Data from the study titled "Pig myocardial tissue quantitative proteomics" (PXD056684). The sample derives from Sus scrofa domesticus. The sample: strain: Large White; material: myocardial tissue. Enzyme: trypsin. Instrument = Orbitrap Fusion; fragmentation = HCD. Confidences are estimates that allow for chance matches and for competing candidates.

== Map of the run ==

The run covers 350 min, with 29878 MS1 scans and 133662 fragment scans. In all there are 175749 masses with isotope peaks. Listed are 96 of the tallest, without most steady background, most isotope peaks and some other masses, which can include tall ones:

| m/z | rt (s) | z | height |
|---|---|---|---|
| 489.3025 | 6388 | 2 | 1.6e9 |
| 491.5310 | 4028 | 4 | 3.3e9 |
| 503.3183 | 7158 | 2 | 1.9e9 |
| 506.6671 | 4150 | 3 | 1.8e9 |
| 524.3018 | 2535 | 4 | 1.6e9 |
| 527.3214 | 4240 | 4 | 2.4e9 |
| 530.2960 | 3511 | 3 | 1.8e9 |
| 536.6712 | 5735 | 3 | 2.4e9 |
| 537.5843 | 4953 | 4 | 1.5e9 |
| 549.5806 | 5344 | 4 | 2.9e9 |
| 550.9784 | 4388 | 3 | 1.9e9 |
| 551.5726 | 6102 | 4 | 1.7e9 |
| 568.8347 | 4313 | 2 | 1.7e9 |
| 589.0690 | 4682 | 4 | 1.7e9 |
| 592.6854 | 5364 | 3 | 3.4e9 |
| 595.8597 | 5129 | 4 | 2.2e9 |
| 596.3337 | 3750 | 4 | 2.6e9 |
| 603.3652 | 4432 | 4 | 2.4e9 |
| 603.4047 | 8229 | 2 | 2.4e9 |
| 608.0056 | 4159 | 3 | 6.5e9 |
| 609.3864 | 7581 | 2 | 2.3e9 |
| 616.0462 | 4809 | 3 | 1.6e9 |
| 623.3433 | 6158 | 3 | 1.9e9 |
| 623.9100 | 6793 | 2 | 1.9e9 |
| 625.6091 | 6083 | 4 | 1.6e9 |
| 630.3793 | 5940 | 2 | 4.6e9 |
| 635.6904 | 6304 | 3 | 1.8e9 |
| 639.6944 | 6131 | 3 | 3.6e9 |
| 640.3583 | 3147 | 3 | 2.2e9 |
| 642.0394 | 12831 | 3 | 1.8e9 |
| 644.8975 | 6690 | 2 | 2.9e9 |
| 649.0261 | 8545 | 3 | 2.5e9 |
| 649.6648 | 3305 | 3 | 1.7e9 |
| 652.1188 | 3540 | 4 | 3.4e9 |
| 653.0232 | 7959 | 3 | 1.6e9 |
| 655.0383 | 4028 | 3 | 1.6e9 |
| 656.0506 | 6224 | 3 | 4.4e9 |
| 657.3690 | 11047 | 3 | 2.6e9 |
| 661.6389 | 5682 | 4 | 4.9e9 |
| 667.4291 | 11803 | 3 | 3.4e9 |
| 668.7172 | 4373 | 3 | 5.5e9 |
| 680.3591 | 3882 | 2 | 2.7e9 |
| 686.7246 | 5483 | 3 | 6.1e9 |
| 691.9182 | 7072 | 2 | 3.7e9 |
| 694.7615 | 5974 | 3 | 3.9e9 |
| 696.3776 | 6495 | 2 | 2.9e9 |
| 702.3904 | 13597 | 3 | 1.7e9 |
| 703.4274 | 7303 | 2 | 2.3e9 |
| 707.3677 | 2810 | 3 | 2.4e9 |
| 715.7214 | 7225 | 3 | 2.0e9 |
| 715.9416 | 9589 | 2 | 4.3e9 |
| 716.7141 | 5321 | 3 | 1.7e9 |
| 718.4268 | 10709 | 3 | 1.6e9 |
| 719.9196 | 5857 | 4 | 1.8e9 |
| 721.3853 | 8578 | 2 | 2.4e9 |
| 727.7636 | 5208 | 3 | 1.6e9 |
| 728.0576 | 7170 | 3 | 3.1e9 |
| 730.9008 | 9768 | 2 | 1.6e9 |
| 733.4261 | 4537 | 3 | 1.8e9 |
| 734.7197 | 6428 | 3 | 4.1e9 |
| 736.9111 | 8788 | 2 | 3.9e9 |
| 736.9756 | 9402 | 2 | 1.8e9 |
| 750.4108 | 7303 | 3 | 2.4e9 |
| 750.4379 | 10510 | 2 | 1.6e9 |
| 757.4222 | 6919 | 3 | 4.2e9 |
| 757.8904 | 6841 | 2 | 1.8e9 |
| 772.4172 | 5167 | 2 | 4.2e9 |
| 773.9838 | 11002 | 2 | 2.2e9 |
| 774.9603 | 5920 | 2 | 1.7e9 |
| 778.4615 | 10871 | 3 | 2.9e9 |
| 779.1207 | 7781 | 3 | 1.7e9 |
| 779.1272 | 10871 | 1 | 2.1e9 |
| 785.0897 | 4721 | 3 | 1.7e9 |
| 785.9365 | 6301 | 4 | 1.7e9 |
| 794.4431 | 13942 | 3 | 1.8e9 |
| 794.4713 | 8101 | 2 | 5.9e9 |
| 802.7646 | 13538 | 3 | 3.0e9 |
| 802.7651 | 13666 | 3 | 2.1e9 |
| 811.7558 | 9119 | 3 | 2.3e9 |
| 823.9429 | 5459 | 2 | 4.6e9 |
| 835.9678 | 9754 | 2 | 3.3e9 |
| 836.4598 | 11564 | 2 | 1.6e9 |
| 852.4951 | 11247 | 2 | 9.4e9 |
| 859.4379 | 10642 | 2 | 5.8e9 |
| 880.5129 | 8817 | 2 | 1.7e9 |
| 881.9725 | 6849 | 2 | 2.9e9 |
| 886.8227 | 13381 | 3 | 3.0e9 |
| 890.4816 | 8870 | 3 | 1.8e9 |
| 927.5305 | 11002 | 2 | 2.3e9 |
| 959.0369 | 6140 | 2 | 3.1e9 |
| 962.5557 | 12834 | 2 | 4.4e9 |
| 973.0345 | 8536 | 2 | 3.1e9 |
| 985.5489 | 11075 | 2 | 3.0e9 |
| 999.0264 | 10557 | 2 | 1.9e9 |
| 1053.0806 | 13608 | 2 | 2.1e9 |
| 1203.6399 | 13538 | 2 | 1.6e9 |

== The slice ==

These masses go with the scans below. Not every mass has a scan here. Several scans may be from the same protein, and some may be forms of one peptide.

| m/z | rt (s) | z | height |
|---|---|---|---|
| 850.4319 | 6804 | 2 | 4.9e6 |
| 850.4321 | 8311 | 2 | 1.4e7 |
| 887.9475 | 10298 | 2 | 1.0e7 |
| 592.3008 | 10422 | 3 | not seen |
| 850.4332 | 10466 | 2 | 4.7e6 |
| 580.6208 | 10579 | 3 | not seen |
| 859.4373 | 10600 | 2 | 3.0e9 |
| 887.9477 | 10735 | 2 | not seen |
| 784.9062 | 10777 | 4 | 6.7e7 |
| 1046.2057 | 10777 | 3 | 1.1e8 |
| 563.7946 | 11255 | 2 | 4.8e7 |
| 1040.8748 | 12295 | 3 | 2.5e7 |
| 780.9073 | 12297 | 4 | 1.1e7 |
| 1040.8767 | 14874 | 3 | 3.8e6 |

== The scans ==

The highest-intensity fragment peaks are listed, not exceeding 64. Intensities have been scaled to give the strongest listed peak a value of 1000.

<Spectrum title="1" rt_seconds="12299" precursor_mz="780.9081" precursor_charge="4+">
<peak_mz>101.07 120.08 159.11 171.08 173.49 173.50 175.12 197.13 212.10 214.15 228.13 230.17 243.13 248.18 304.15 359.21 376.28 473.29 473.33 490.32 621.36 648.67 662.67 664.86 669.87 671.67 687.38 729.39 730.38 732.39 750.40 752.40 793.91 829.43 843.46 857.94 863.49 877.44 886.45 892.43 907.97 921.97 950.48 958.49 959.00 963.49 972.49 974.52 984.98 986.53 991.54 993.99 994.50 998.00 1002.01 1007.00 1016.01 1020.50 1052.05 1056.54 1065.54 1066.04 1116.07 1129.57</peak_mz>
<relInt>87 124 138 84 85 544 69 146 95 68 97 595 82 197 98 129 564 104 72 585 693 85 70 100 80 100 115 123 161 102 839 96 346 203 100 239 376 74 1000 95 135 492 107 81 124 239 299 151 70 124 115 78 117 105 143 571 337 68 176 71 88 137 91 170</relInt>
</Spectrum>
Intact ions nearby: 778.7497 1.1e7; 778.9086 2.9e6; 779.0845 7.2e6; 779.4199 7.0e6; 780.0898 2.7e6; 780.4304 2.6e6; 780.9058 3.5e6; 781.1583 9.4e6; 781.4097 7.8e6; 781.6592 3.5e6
Proposed sequence: (tmt)-ELEEISERLEEAGGATSVQIEMNK(tmt) [99%]
From: Myosin-7 (MYH7, P79293)
Fragment assignments: 101.07 [immonium Q]; 228.13 [int. VQ]; 230.17 [cleaved tag]; 243.13 [int. LE]; 359.21 [b1]; 376.28 [y1]; 473.29 [y2-17]; 490.32 [y2]; 621.36 [y3]; 664.86 [b9^2]; 729.39 [b10^2]; 730.38 [b4]; 732.39 [y12^2]; 750.40 [y4]; 793.91 [b11^2]; 829.43 [b12^2]; 843.46 [b5]; 857.94 [b13^2]; 863.49 [y5]; 877.44 [b14-18^2]; 886.45 [b14^2]; 921.97 [b15^2]; 963.49 [b16-18^2]; 972.49 [b16^2]; 974.52 [y6-17]; 991.54 [y6]; 1007.00 [b17-18^2]; 1016.01 [b17^2]; 1056.54 [b18-18^2]; 1065.54 [b18^2]; 1066.04 [b18^2 iso1]; 1129.57 [b19^2]

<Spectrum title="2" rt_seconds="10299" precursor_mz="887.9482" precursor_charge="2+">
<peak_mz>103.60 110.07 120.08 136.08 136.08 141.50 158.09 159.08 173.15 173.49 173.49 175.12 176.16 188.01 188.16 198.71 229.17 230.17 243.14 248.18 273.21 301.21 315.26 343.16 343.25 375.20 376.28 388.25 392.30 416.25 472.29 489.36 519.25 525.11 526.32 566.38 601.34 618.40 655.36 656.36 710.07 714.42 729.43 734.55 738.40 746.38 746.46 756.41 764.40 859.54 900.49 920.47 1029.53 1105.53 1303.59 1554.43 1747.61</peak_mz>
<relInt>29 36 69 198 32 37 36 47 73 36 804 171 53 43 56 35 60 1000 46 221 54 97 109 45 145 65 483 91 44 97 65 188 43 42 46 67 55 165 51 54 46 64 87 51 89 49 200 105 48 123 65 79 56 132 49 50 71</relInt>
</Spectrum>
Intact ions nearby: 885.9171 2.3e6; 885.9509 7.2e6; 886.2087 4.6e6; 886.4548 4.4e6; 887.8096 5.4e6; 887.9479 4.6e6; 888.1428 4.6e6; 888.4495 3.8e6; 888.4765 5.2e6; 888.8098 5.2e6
Proposed sequence: (tmt)-IEELE(cam)EEIEAER [20%]; alternatively (tmt)-IEELE(cam)EELEAER [20%]
These differ only by I and L, which have the same mass.
From: Myosin-7 (MYH7, P79293) (or a close relative), if the peptide is right
Fragment assignments (top candidate): 158.09 [y1-17]; 175.12 [y1]; 230.17 [cleaved tag]; 315.26 [a1]; 343.25 [b1]; 375.20 [y3]; 472.29 [b2]; 601.34 [b3]; 714.42 [b4]; 746.38 [y6]; 900.49 [b5]; 1029.53 [b6]; 1303.59 [y10]

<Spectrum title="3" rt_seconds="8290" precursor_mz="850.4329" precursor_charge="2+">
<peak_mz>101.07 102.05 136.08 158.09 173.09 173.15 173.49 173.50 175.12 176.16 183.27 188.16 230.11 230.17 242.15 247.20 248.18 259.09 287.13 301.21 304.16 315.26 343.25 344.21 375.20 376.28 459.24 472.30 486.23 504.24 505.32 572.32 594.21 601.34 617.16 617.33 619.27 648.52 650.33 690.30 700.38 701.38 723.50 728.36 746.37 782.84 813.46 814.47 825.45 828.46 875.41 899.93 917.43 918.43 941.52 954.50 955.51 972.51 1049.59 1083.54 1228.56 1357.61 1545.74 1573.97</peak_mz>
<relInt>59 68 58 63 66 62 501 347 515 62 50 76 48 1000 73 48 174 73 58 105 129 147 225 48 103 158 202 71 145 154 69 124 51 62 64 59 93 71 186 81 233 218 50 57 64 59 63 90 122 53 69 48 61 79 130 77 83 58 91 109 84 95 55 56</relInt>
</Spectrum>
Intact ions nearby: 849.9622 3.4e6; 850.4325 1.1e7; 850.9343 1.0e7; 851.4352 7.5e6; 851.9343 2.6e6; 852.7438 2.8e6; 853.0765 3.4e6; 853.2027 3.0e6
Proposed sequence: (tmt)-IEELE(-h2o)EEIEAER [45%]; alternatively (tmt)-IEELE(-h2o)EELEAER [45%]
These differ only by I and L, which have the same mass.
From: Myosin-7 (MYH7, P79293) (or a close relative)
Fragment assignments (top candidate): 102.05 [immonium E]; 158.09 [y1-17]; 175.12 [y1]; 230.17 [cleaved tag]; 287.13 [y2-17]; 304.16 [y2]; 315.26 [a1]; 343.25 [b1]; 375.20 [y3]; 472.30 [b2]; 486.23 [y4-18]; 504.24 [y4]; 601.34 [b3]; 617.33 [y5]; 728.36 [y6-18]; 746.37 [y6]; 825.45 [b5]; 875.41 [y7]; 954.50 [b6]; 955.51 [b6 iso1]; 1083.54 [b7]; 1228.56 [y10]; 1357.61 [y11]

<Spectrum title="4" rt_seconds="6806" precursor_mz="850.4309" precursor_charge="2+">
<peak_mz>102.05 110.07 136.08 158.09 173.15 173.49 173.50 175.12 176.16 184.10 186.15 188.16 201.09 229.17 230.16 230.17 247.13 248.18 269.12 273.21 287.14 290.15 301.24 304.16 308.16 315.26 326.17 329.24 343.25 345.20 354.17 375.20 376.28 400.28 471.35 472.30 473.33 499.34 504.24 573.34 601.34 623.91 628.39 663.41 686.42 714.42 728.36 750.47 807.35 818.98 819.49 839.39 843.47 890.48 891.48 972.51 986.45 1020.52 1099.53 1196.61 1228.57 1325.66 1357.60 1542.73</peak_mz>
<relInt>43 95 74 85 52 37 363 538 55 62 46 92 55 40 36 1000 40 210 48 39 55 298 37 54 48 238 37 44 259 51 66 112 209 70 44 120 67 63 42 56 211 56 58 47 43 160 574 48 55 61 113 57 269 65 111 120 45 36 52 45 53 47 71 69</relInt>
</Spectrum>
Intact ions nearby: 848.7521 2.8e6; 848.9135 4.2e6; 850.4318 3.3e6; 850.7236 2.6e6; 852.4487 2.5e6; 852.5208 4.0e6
Proposed sequence: (tmt)-IEELEEE(-h2o)IEAER [45%]; alternatively (tmt)-IEELEEE(-h2o)LEAER [45%]
These differ only by I and L, which have the same mass.
From: Myosin-7 (MYH7, P79293) (or a close relative)
Fragment assignments (top candidate): 102.05 [immonium E]; 158.09 [y1-17]; 175.12 [y1]; 201.09 [int. EA]; 230.17 [cleaved tag]; 287.14 [y2-17]; 304.16 [y2]; 315.26 [a1]; 343.25 [b1]; 354.17 [int. EE(-h2o)I]; 375.20 [y3]; 472.30 [b2]; 504.24 [y4]; 573.34 [a3]; 601.34 [b3]; 714.42 [b4]; 728.36 [y6]; 839.39 [y7-18]; 843.47 [b5]; 972.51 [b6]; 986.45 [y8]; 1099.53 [y9]; 1196.61 [b8]; 1228.57 [y10]; 1325.66 [b9]; 1357.60 [y11]

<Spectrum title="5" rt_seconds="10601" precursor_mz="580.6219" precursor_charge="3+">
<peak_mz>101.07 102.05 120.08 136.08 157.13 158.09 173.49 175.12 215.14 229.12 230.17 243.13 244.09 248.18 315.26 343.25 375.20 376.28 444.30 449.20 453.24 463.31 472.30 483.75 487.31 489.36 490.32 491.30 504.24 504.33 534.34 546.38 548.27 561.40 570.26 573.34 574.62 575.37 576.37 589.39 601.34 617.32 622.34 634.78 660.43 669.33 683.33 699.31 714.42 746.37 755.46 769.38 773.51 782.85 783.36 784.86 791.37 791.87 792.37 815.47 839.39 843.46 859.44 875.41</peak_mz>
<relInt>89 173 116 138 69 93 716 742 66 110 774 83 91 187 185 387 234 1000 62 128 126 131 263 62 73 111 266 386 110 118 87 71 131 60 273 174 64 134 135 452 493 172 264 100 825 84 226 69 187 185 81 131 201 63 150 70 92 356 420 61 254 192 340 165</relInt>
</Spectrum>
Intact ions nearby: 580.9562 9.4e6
Proposed sequence: (tmt)-IEELEEEIEAER with a sodium ion in place of a proton (+21.982 Da) (unlocalised) [45%]; alternatively (tmt)-IEELEEELEAER plus a sodium ion in place of a proton (+21.982 Da), site not determined [45%]
These differ only by I and L, which have the same mass.
From: Myosin-7 (MYH7, P79293) (or a close relative)
Fragment assignments (top candidate): 102.05 [immonium E]; 158.09 [y1-17]; 175.12 [y1]; 230.17 [cleaved tag]; 315.26 [a1]; 343.25 [b1]; 375.20 [y3]; 444.30 [a2]; 449.20 [y7^2]; 472.30 [b2]; 504.24 [y4]; 570.26 [y9^2]; 573.34 [a3]; 574.62 [precursor-18^3]; 601.34 [b3]; 617.32 [y5]; 634.78 [y10^2]; 699.31 [y11^2]; 714.42 [b4]; 746.37 [y6]; 815.47 [a5]; 843.46 [b5]

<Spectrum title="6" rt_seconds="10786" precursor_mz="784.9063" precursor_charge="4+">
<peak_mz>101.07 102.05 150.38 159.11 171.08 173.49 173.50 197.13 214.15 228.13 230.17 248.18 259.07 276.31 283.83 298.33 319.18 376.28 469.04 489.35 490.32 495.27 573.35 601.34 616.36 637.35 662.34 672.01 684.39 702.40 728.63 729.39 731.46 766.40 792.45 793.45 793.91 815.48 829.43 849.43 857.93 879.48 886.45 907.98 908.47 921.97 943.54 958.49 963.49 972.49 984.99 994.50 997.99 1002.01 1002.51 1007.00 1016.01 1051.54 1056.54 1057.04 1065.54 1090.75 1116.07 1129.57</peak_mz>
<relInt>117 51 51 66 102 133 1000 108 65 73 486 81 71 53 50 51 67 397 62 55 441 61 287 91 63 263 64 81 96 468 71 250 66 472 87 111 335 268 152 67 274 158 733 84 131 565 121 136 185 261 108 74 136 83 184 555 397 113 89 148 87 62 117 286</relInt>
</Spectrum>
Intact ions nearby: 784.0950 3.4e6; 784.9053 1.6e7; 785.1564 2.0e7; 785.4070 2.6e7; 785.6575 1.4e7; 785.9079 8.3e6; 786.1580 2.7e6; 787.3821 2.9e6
Against scan 1, this peptide measures about 15.99 Da heavier. Shared peaks include that scan's b14^2, b15^2, b16^2, b17^2, b18^2, b19^2, y1 and y2. Shifted by that mass: that scan's y3 to 637.35, y4 to 766.40, y5 to 879.48.
Proposed sequence: (tmt)-ELEEISERLEEAGGATSVQIEM(ox)NK(tmt) [99%]
From: Myosin-7 (MYH7, P79293)
Fragment assignments: 101.07 [immonium Q]; 102.05 [immonium E]; 228.13 [int. VQ]; 230.17 [cleaved tag]; 319.18 [y3^2]; 376.28 [y1]; 490.32 [y2]; 495.27 [y6-18^2]; 573.35 [y3-64]; 601.34 [b3]; 637.35 [y3]; 702.40 [y4-64]; 729.39 [b10^2]; 766.40 [y4]; 793.91 [b11^2]; 815.48 [y5-64]; 829.43 [b12^2]; 849.43 [b13-17^2]; 857.93 [b13^2]; 879.48 [y5]; 886.45 [b14^2]; 921.97 [b15^2]; 943.54 [y6-64]; 963.49 [b16-18^2]; 972.49 [b16^2]; 1007.00 [b17-18^2]; 1016.01 [b17^2]; 1056.54 [b18-18^2]; 1057.04 [b18-18^2 iso1]; 1065.54 [b18^2]; 1129.57 [b19^2]

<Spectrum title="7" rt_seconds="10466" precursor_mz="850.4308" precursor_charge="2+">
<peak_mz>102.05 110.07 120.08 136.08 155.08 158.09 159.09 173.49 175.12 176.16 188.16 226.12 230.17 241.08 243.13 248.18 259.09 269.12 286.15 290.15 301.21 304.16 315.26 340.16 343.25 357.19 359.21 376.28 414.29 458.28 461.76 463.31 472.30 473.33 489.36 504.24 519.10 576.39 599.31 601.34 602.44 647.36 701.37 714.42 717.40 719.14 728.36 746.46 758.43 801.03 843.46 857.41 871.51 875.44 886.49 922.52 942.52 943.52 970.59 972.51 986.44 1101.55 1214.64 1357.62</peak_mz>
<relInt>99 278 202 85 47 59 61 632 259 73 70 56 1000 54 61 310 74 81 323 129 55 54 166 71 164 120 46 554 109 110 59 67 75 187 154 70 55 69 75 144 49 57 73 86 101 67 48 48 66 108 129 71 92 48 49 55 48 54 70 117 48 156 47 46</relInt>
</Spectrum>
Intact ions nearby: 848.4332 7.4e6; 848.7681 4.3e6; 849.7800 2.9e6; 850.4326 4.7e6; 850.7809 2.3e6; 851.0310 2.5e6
Proposed sequence: (tmt)-IEELEEEIEAE(-h2o)R [45%]; alternatively (tmt)-IEELEEELEAE(-h2o)R [45%]
These differ only by I and L, which have the same mass.
From: Myosin-7 (MYH7, P79293) (or a close relative)
Fragment assignments (top candidate): 102.05 [immonium E]; 158.09 [y1-17]; 175.12 [y1]; 230.17 [cleaved tag]; 269.12 [y2-17]; 286.15 [y2]; 315.26 [a1]; 340.16 [y3-17]; 343.25 [b1]; 357.19 [y3]; 472.30 [b2]; 599.31 [y5]; 601.34 [b3]; 714.42 [b4]; 728.36 [y6]; 843.46 [b5]; 972.51 [b6]; 986.44 [y8]; 1101.55 [b7]; 1214.64 [b8]; 1357.62 [y11]

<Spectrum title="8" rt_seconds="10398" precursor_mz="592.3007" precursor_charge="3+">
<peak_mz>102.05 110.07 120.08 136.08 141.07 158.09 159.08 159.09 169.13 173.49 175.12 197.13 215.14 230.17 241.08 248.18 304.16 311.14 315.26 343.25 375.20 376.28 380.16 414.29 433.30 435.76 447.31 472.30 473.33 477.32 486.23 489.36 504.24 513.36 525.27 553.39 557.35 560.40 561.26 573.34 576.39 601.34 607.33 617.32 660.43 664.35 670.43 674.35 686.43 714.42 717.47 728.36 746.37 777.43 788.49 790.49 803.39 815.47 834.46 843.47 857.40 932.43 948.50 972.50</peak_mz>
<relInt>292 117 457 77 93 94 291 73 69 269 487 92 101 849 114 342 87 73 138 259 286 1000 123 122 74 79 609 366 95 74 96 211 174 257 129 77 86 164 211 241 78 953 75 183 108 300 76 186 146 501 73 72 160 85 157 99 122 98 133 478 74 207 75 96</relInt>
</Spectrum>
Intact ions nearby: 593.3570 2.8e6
Proposed sequence: (tmt)-IEELEE(cam)EIEAER [40%]; alternatively (tmt)-IEELEEE(cam)IEAER [30%]
Localization is not certain.
From: Myosin-7 (MYH7, P79293) (or a close relative), if the peptide is right
Fragment assignments (top candidate): 102.05 [immonium E]; 158.09 [y1-17]; 175.12 [y1]; 230.17 [cleaved tag]; 304.16 [y2]; 315.26 [a1]; 343.25 [b1]; 375.20 [y3]; 472.30 [b2]; 486.23 [y4-18]; 504.24 [y4]; 573.34 [a3]; 601.34 [b3]; 617.32 [y5]; 686.43 [a4]; 714.42 [b4]; 728.36 [y6-18]; 746.37 [y6]; 815.47 [a5]; 843.47 [b5]; 932.43 [y7]

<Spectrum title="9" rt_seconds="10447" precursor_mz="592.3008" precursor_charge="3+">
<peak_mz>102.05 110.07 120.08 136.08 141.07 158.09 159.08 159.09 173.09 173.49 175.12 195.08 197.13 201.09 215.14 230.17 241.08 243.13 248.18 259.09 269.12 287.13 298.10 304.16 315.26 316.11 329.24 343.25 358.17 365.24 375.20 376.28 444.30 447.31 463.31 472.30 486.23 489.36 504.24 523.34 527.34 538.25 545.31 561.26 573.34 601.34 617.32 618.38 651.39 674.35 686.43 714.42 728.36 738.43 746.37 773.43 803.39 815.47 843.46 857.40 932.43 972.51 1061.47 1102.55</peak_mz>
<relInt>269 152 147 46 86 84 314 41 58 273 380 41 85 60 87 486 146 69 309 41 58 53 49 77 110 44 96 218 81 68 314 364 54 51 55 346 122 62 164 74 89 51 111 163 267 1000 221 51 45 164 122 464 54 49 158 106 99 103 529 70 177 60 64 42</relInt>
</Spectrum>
Proposed sequence: (tmt)-IEELEE(cam)EIEAER [30%]; alternatively (tmt)-IEELEE(cam)ELEAER [30%]; alternatively (tmt)-IEELEEE(cam)IEAER [10%]
From: Myosin-7 (MYH7, P79293) (or a close relative), if the peptide is right
Fragment assignments (top candidate): 102.05 [immonium E]; 158.09 [y1-17]; 173.09 [int. EA-28]; 175.12 [y1]; 201.09 [int. EA]; 215.14 [int. EL-28]; 230.17 [cleaved tag]; 241.08 [int. EE-18]; 243.13 [int. EL]; 259.09 [int. EE]; 287.13 [y2-17]; 298.10 [int. EE(cam)-18]; 304.16 [y2]; 315.26 [a1]; 316.11 [int. EE(cam)]; 343.25 [b1]; 358.17 [y3-17]; 375.20 [y3]; 444.30 [a2]; 472.30 [b2]; 486.23 [y4-18]; 504.24 [y4]; 573.34 [a3]; 601.34 [b3]; 617.32 [y5]; 686.43 [a4]; 714.42 [b4]; 728.36 [y6-18]; 746.37 [y6]; 815.47 [a5]; 843.46 [b5]; 932.43 [y7]; 1061.47 [y8]

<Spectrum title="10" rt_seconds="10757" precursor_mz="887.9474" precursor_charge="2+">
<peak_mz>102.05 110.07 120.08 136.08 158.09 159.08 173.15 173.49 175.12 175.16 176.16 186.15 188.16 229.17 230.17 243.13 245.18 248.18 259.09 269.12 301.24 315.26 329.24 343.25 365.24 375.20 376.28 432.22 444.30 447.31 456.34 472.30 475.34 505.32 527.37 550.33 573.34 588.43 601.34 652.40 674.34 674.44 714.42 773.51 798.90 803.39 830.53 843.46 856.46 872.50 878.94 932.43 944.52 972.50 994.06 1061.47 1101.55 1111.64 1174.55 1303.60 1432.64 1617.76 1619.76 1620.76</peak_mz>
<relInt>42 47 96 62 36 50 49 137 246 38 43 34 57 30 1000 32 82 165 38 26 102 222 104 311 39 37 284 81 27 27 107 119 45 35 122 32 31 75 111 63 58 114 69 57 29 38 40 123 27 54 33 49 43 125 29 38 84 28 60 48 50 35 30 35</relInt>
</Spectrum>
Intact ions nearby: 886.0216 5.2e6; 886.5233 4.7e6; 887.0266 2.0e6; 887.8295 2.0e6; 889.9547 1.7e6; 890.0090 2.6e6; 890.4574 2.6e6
Proposed sequence: (tmt)-IEELEEEIEAE(cam)R [30%]; alternatively (tmt)-IEELEEELEAE(cam)R [30%]; alternatively (tmt)-IEELEEEIE(cam)AER [10%]
From: Myosin-7 (MYH7, P79293) (or a close relative), if the peptide is right
Fragment assignments (top candidate): 102.05 [immonium E]; 158.09 [y1-17]; 175.12 [y1]; 230.17 [cleaved tag]; 315.26 [a1]; 343.25 [b1]; 432.22 [y3]; 444.30 [a2]; 472.30 [b2]; 573.34 [a3]; 601.34 [b3]; 674.34 [y5]; 714.42 [b4]; 803.39 [y6]; 843.46 [b5]; 878.94 [precursor-18^2]; 932.43 [y7]; 972.50 [b6]; 1061.47 [y8]; 1101.55 [b7]; 1174.55 [y9]; 1303.60 [y10]; 1432.64 [y11]

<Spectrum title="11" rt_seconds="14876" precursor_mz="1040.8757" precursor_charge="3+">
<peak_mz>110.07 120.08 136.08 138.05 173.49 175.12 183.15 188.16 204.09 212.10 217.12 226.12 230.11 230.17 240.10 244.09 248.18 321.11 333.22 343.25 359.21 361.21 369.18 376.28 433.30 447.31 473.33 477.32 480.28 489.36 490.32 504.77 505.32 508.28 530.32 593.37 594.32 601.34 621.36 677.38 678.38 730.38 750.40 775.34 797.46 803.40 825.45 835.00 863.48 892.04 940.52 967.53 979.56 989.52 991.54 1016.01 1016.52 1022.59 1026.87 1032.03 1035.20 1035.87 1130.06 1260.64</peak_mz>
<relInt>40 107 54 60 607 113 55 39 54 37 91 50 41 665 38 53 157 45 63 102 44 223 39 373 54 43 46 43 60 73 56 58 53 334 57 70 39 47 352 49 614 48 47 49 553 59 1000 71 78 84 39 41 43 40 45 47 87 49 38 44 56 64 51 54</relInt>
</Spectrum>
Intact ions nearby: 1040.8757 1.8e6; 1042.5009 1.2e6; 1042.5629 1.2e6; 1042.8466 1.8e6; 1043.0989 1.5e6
The same neutral mass as scan 1, at another charge, but 43 min later. Recurring here: scan 1's b4, b17^2, y1, y2, y3, y4, y5 and y6.
Proposed sequence: (tmt)-ELEEISERLEEAGGATSVQIEMNK(tmt) [90%]
From: Myosin-7 (MYH7, P79293)
Fragment assignments: 212.10 [int. GAT-18]; 230.11 [int. GAT]; 230.17 [cleaved tag]; 359.21 [b1]; 376.28 [y1]; 490.32 [y2]; 601.34 [b3]; 621.36 [y3]; 730.38 [b4]; 750.40 [y4]; 825.45 [b5-18]; 863.48 [y5]; 991.54 [y6]; 1016.01 [b17^2]; 1016.52 [b17^2 iso1]; 1035.20 [precursor-17^3]; 1260.64 [y21^2]

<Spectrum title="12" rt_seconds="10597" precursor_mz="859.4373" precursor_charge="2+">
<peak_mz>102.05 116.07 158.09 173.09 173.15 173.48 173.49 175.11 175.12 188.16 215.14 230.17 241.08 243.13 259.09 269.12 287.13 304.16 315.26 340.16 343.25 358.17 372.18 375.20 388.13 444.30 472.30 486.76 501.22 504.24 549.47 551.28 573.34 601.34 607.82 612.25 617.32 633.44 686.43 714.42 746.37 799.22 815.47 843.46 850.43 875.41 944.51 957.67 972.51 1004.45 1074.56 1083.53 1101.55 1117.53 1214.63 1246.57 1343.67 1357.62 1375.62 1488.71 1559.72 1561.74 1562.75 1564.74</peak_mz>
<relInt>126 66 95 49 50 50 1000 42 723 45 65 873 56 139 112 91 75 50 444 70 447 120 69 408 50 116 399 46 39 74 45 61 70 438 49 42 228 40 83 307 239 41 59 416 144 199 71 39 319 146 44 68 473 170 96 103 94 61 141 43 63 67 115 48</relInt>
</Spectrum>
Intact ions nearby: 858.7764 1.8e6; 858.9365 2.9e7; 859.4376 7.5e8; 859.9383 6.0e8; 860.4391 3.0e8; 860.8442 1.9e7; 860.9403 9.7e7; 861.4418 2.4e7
Proposed sequence: (tmt)-IEELEEEIEAER [50%]; alternatively (tmt)-IEELEEELEAER [50%]
These differ only by I and L, which have the same mass.
From: Myosin-7 (MYH7, P79293) (or a close relative)
Fragment assignments (top candidate): 102.05 [immonium E]; 158.09 [y1-17]; 175.12 [y1]; 215.14 [int. EL-28]; 230.17 [cleaved tag]; 241.08 [int. EE-18]; 243.13 [int. EL]; 259.09 [int. EE]; 287.13 [y2-17]; 304.16 [y2]; 315.26 [a1]; 343.25 [b1]; 358.17 [y3-17]; 372.18 [int. EEL]; 375.20 [y3]; 388.13 [int. EEE]; 444.30 [a2]; 472.30 [b2]; 501.22 [int. EELE]; 504.24 [y4]; 573.34 [a3]; 601.34 [b3]; 617.32 [y5]; 686.43 [a4]; 714.42 [b4]; 746.37 [y6]; 815.47 [a5]; 843.46 [b5]; 850.43 [precursor-18^2]; 875.41 [y7]; 944.51 [a6]; 972.51 [b6]; 1004.45 [y8]; 1083.53 [b7-18]; 1101.55 [b7]; 1117.53 [y9]; 1214.63 [b8]; 1246.57 [y10]; 1343.67 [b9]; 1375.62 [y11]

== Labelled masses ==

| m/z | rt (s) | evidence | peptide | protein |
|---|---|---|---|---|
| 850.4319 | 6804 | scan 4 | (tmt)-IEELEEE(-h2o)IEAER (I or L uncertain) | MYH7 (or a close relative) |
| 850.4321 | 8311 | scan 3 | (tmt)-IEELE(-h2o)EEIEAER (I or L uncertain) | MYH7 (or a close relative) |
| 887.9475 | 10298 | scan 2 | (tmt)-IEELE(cam)EEIEAER (only a guess) | MYH7 (or a close relative), if the peptide is right |
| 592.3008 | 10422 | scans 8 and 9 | (tmt)-IEELEE(cam)EIEAER (only a guess) | MYH7 (or a close relative), if the peptide is right |
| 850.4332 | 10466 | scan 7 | (tmt)-IEELEEEIEAE(-h2o)R (I or L uncertain) | MYH7 (or a close relative) |
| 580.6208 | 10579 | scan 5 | (tmt)-IEELEEEIEAER with a sodium ion in place of a proton (+21.982 Da) (unlocalised) (I or L uncertain) | MYH7 (or a close relative) |
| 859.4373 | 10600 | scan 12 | (tmt)-IEELEEEIEAER (I or L uncertain) | MYH7 (or a close relative) |
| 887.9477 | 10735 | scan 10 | (tmt)-IEELEEEIEAE(cam)R (only a guess) | MYH7 (or a close relative), if the peptide is right |
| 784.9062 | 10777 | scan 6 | (tmt)-ELEEISERLEEAGGATSVQIEM(ox)NK(tmt) | MYH7 |
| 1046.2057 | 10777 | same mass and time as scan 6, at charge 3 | (tmt)-ELEEISERLEEAGGATSVQIEM(ox)NK(tmt) | MYH7 |
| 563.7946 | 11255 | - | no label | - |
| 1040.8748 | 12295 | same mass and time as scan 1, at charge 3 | (tmt)-ELEEISERLEEAGGATSVQIEMNK(tmt) | MYH7 |
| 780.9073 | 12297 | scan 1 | (tmt)-ELEEISERLEEAGGATSVQIEMNK(tmt) | MYH7 |
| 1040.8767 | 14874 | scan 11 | (tmt)-ELEEISERLEEAGGATSVQIEMNK(tmt) | MYH7 |

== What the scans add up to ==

- Scans 1, 3, 4, 5, 6, 7, 11 and 12: 2 peptides of Myosin-7 (MYH7, P79293). These scans cover residues 1115-1126 and 1142-1165 of its 1935 residues. 1 of the peptides could also come from a close relative. Scans 2, 8, 9 and 10 may belong here too.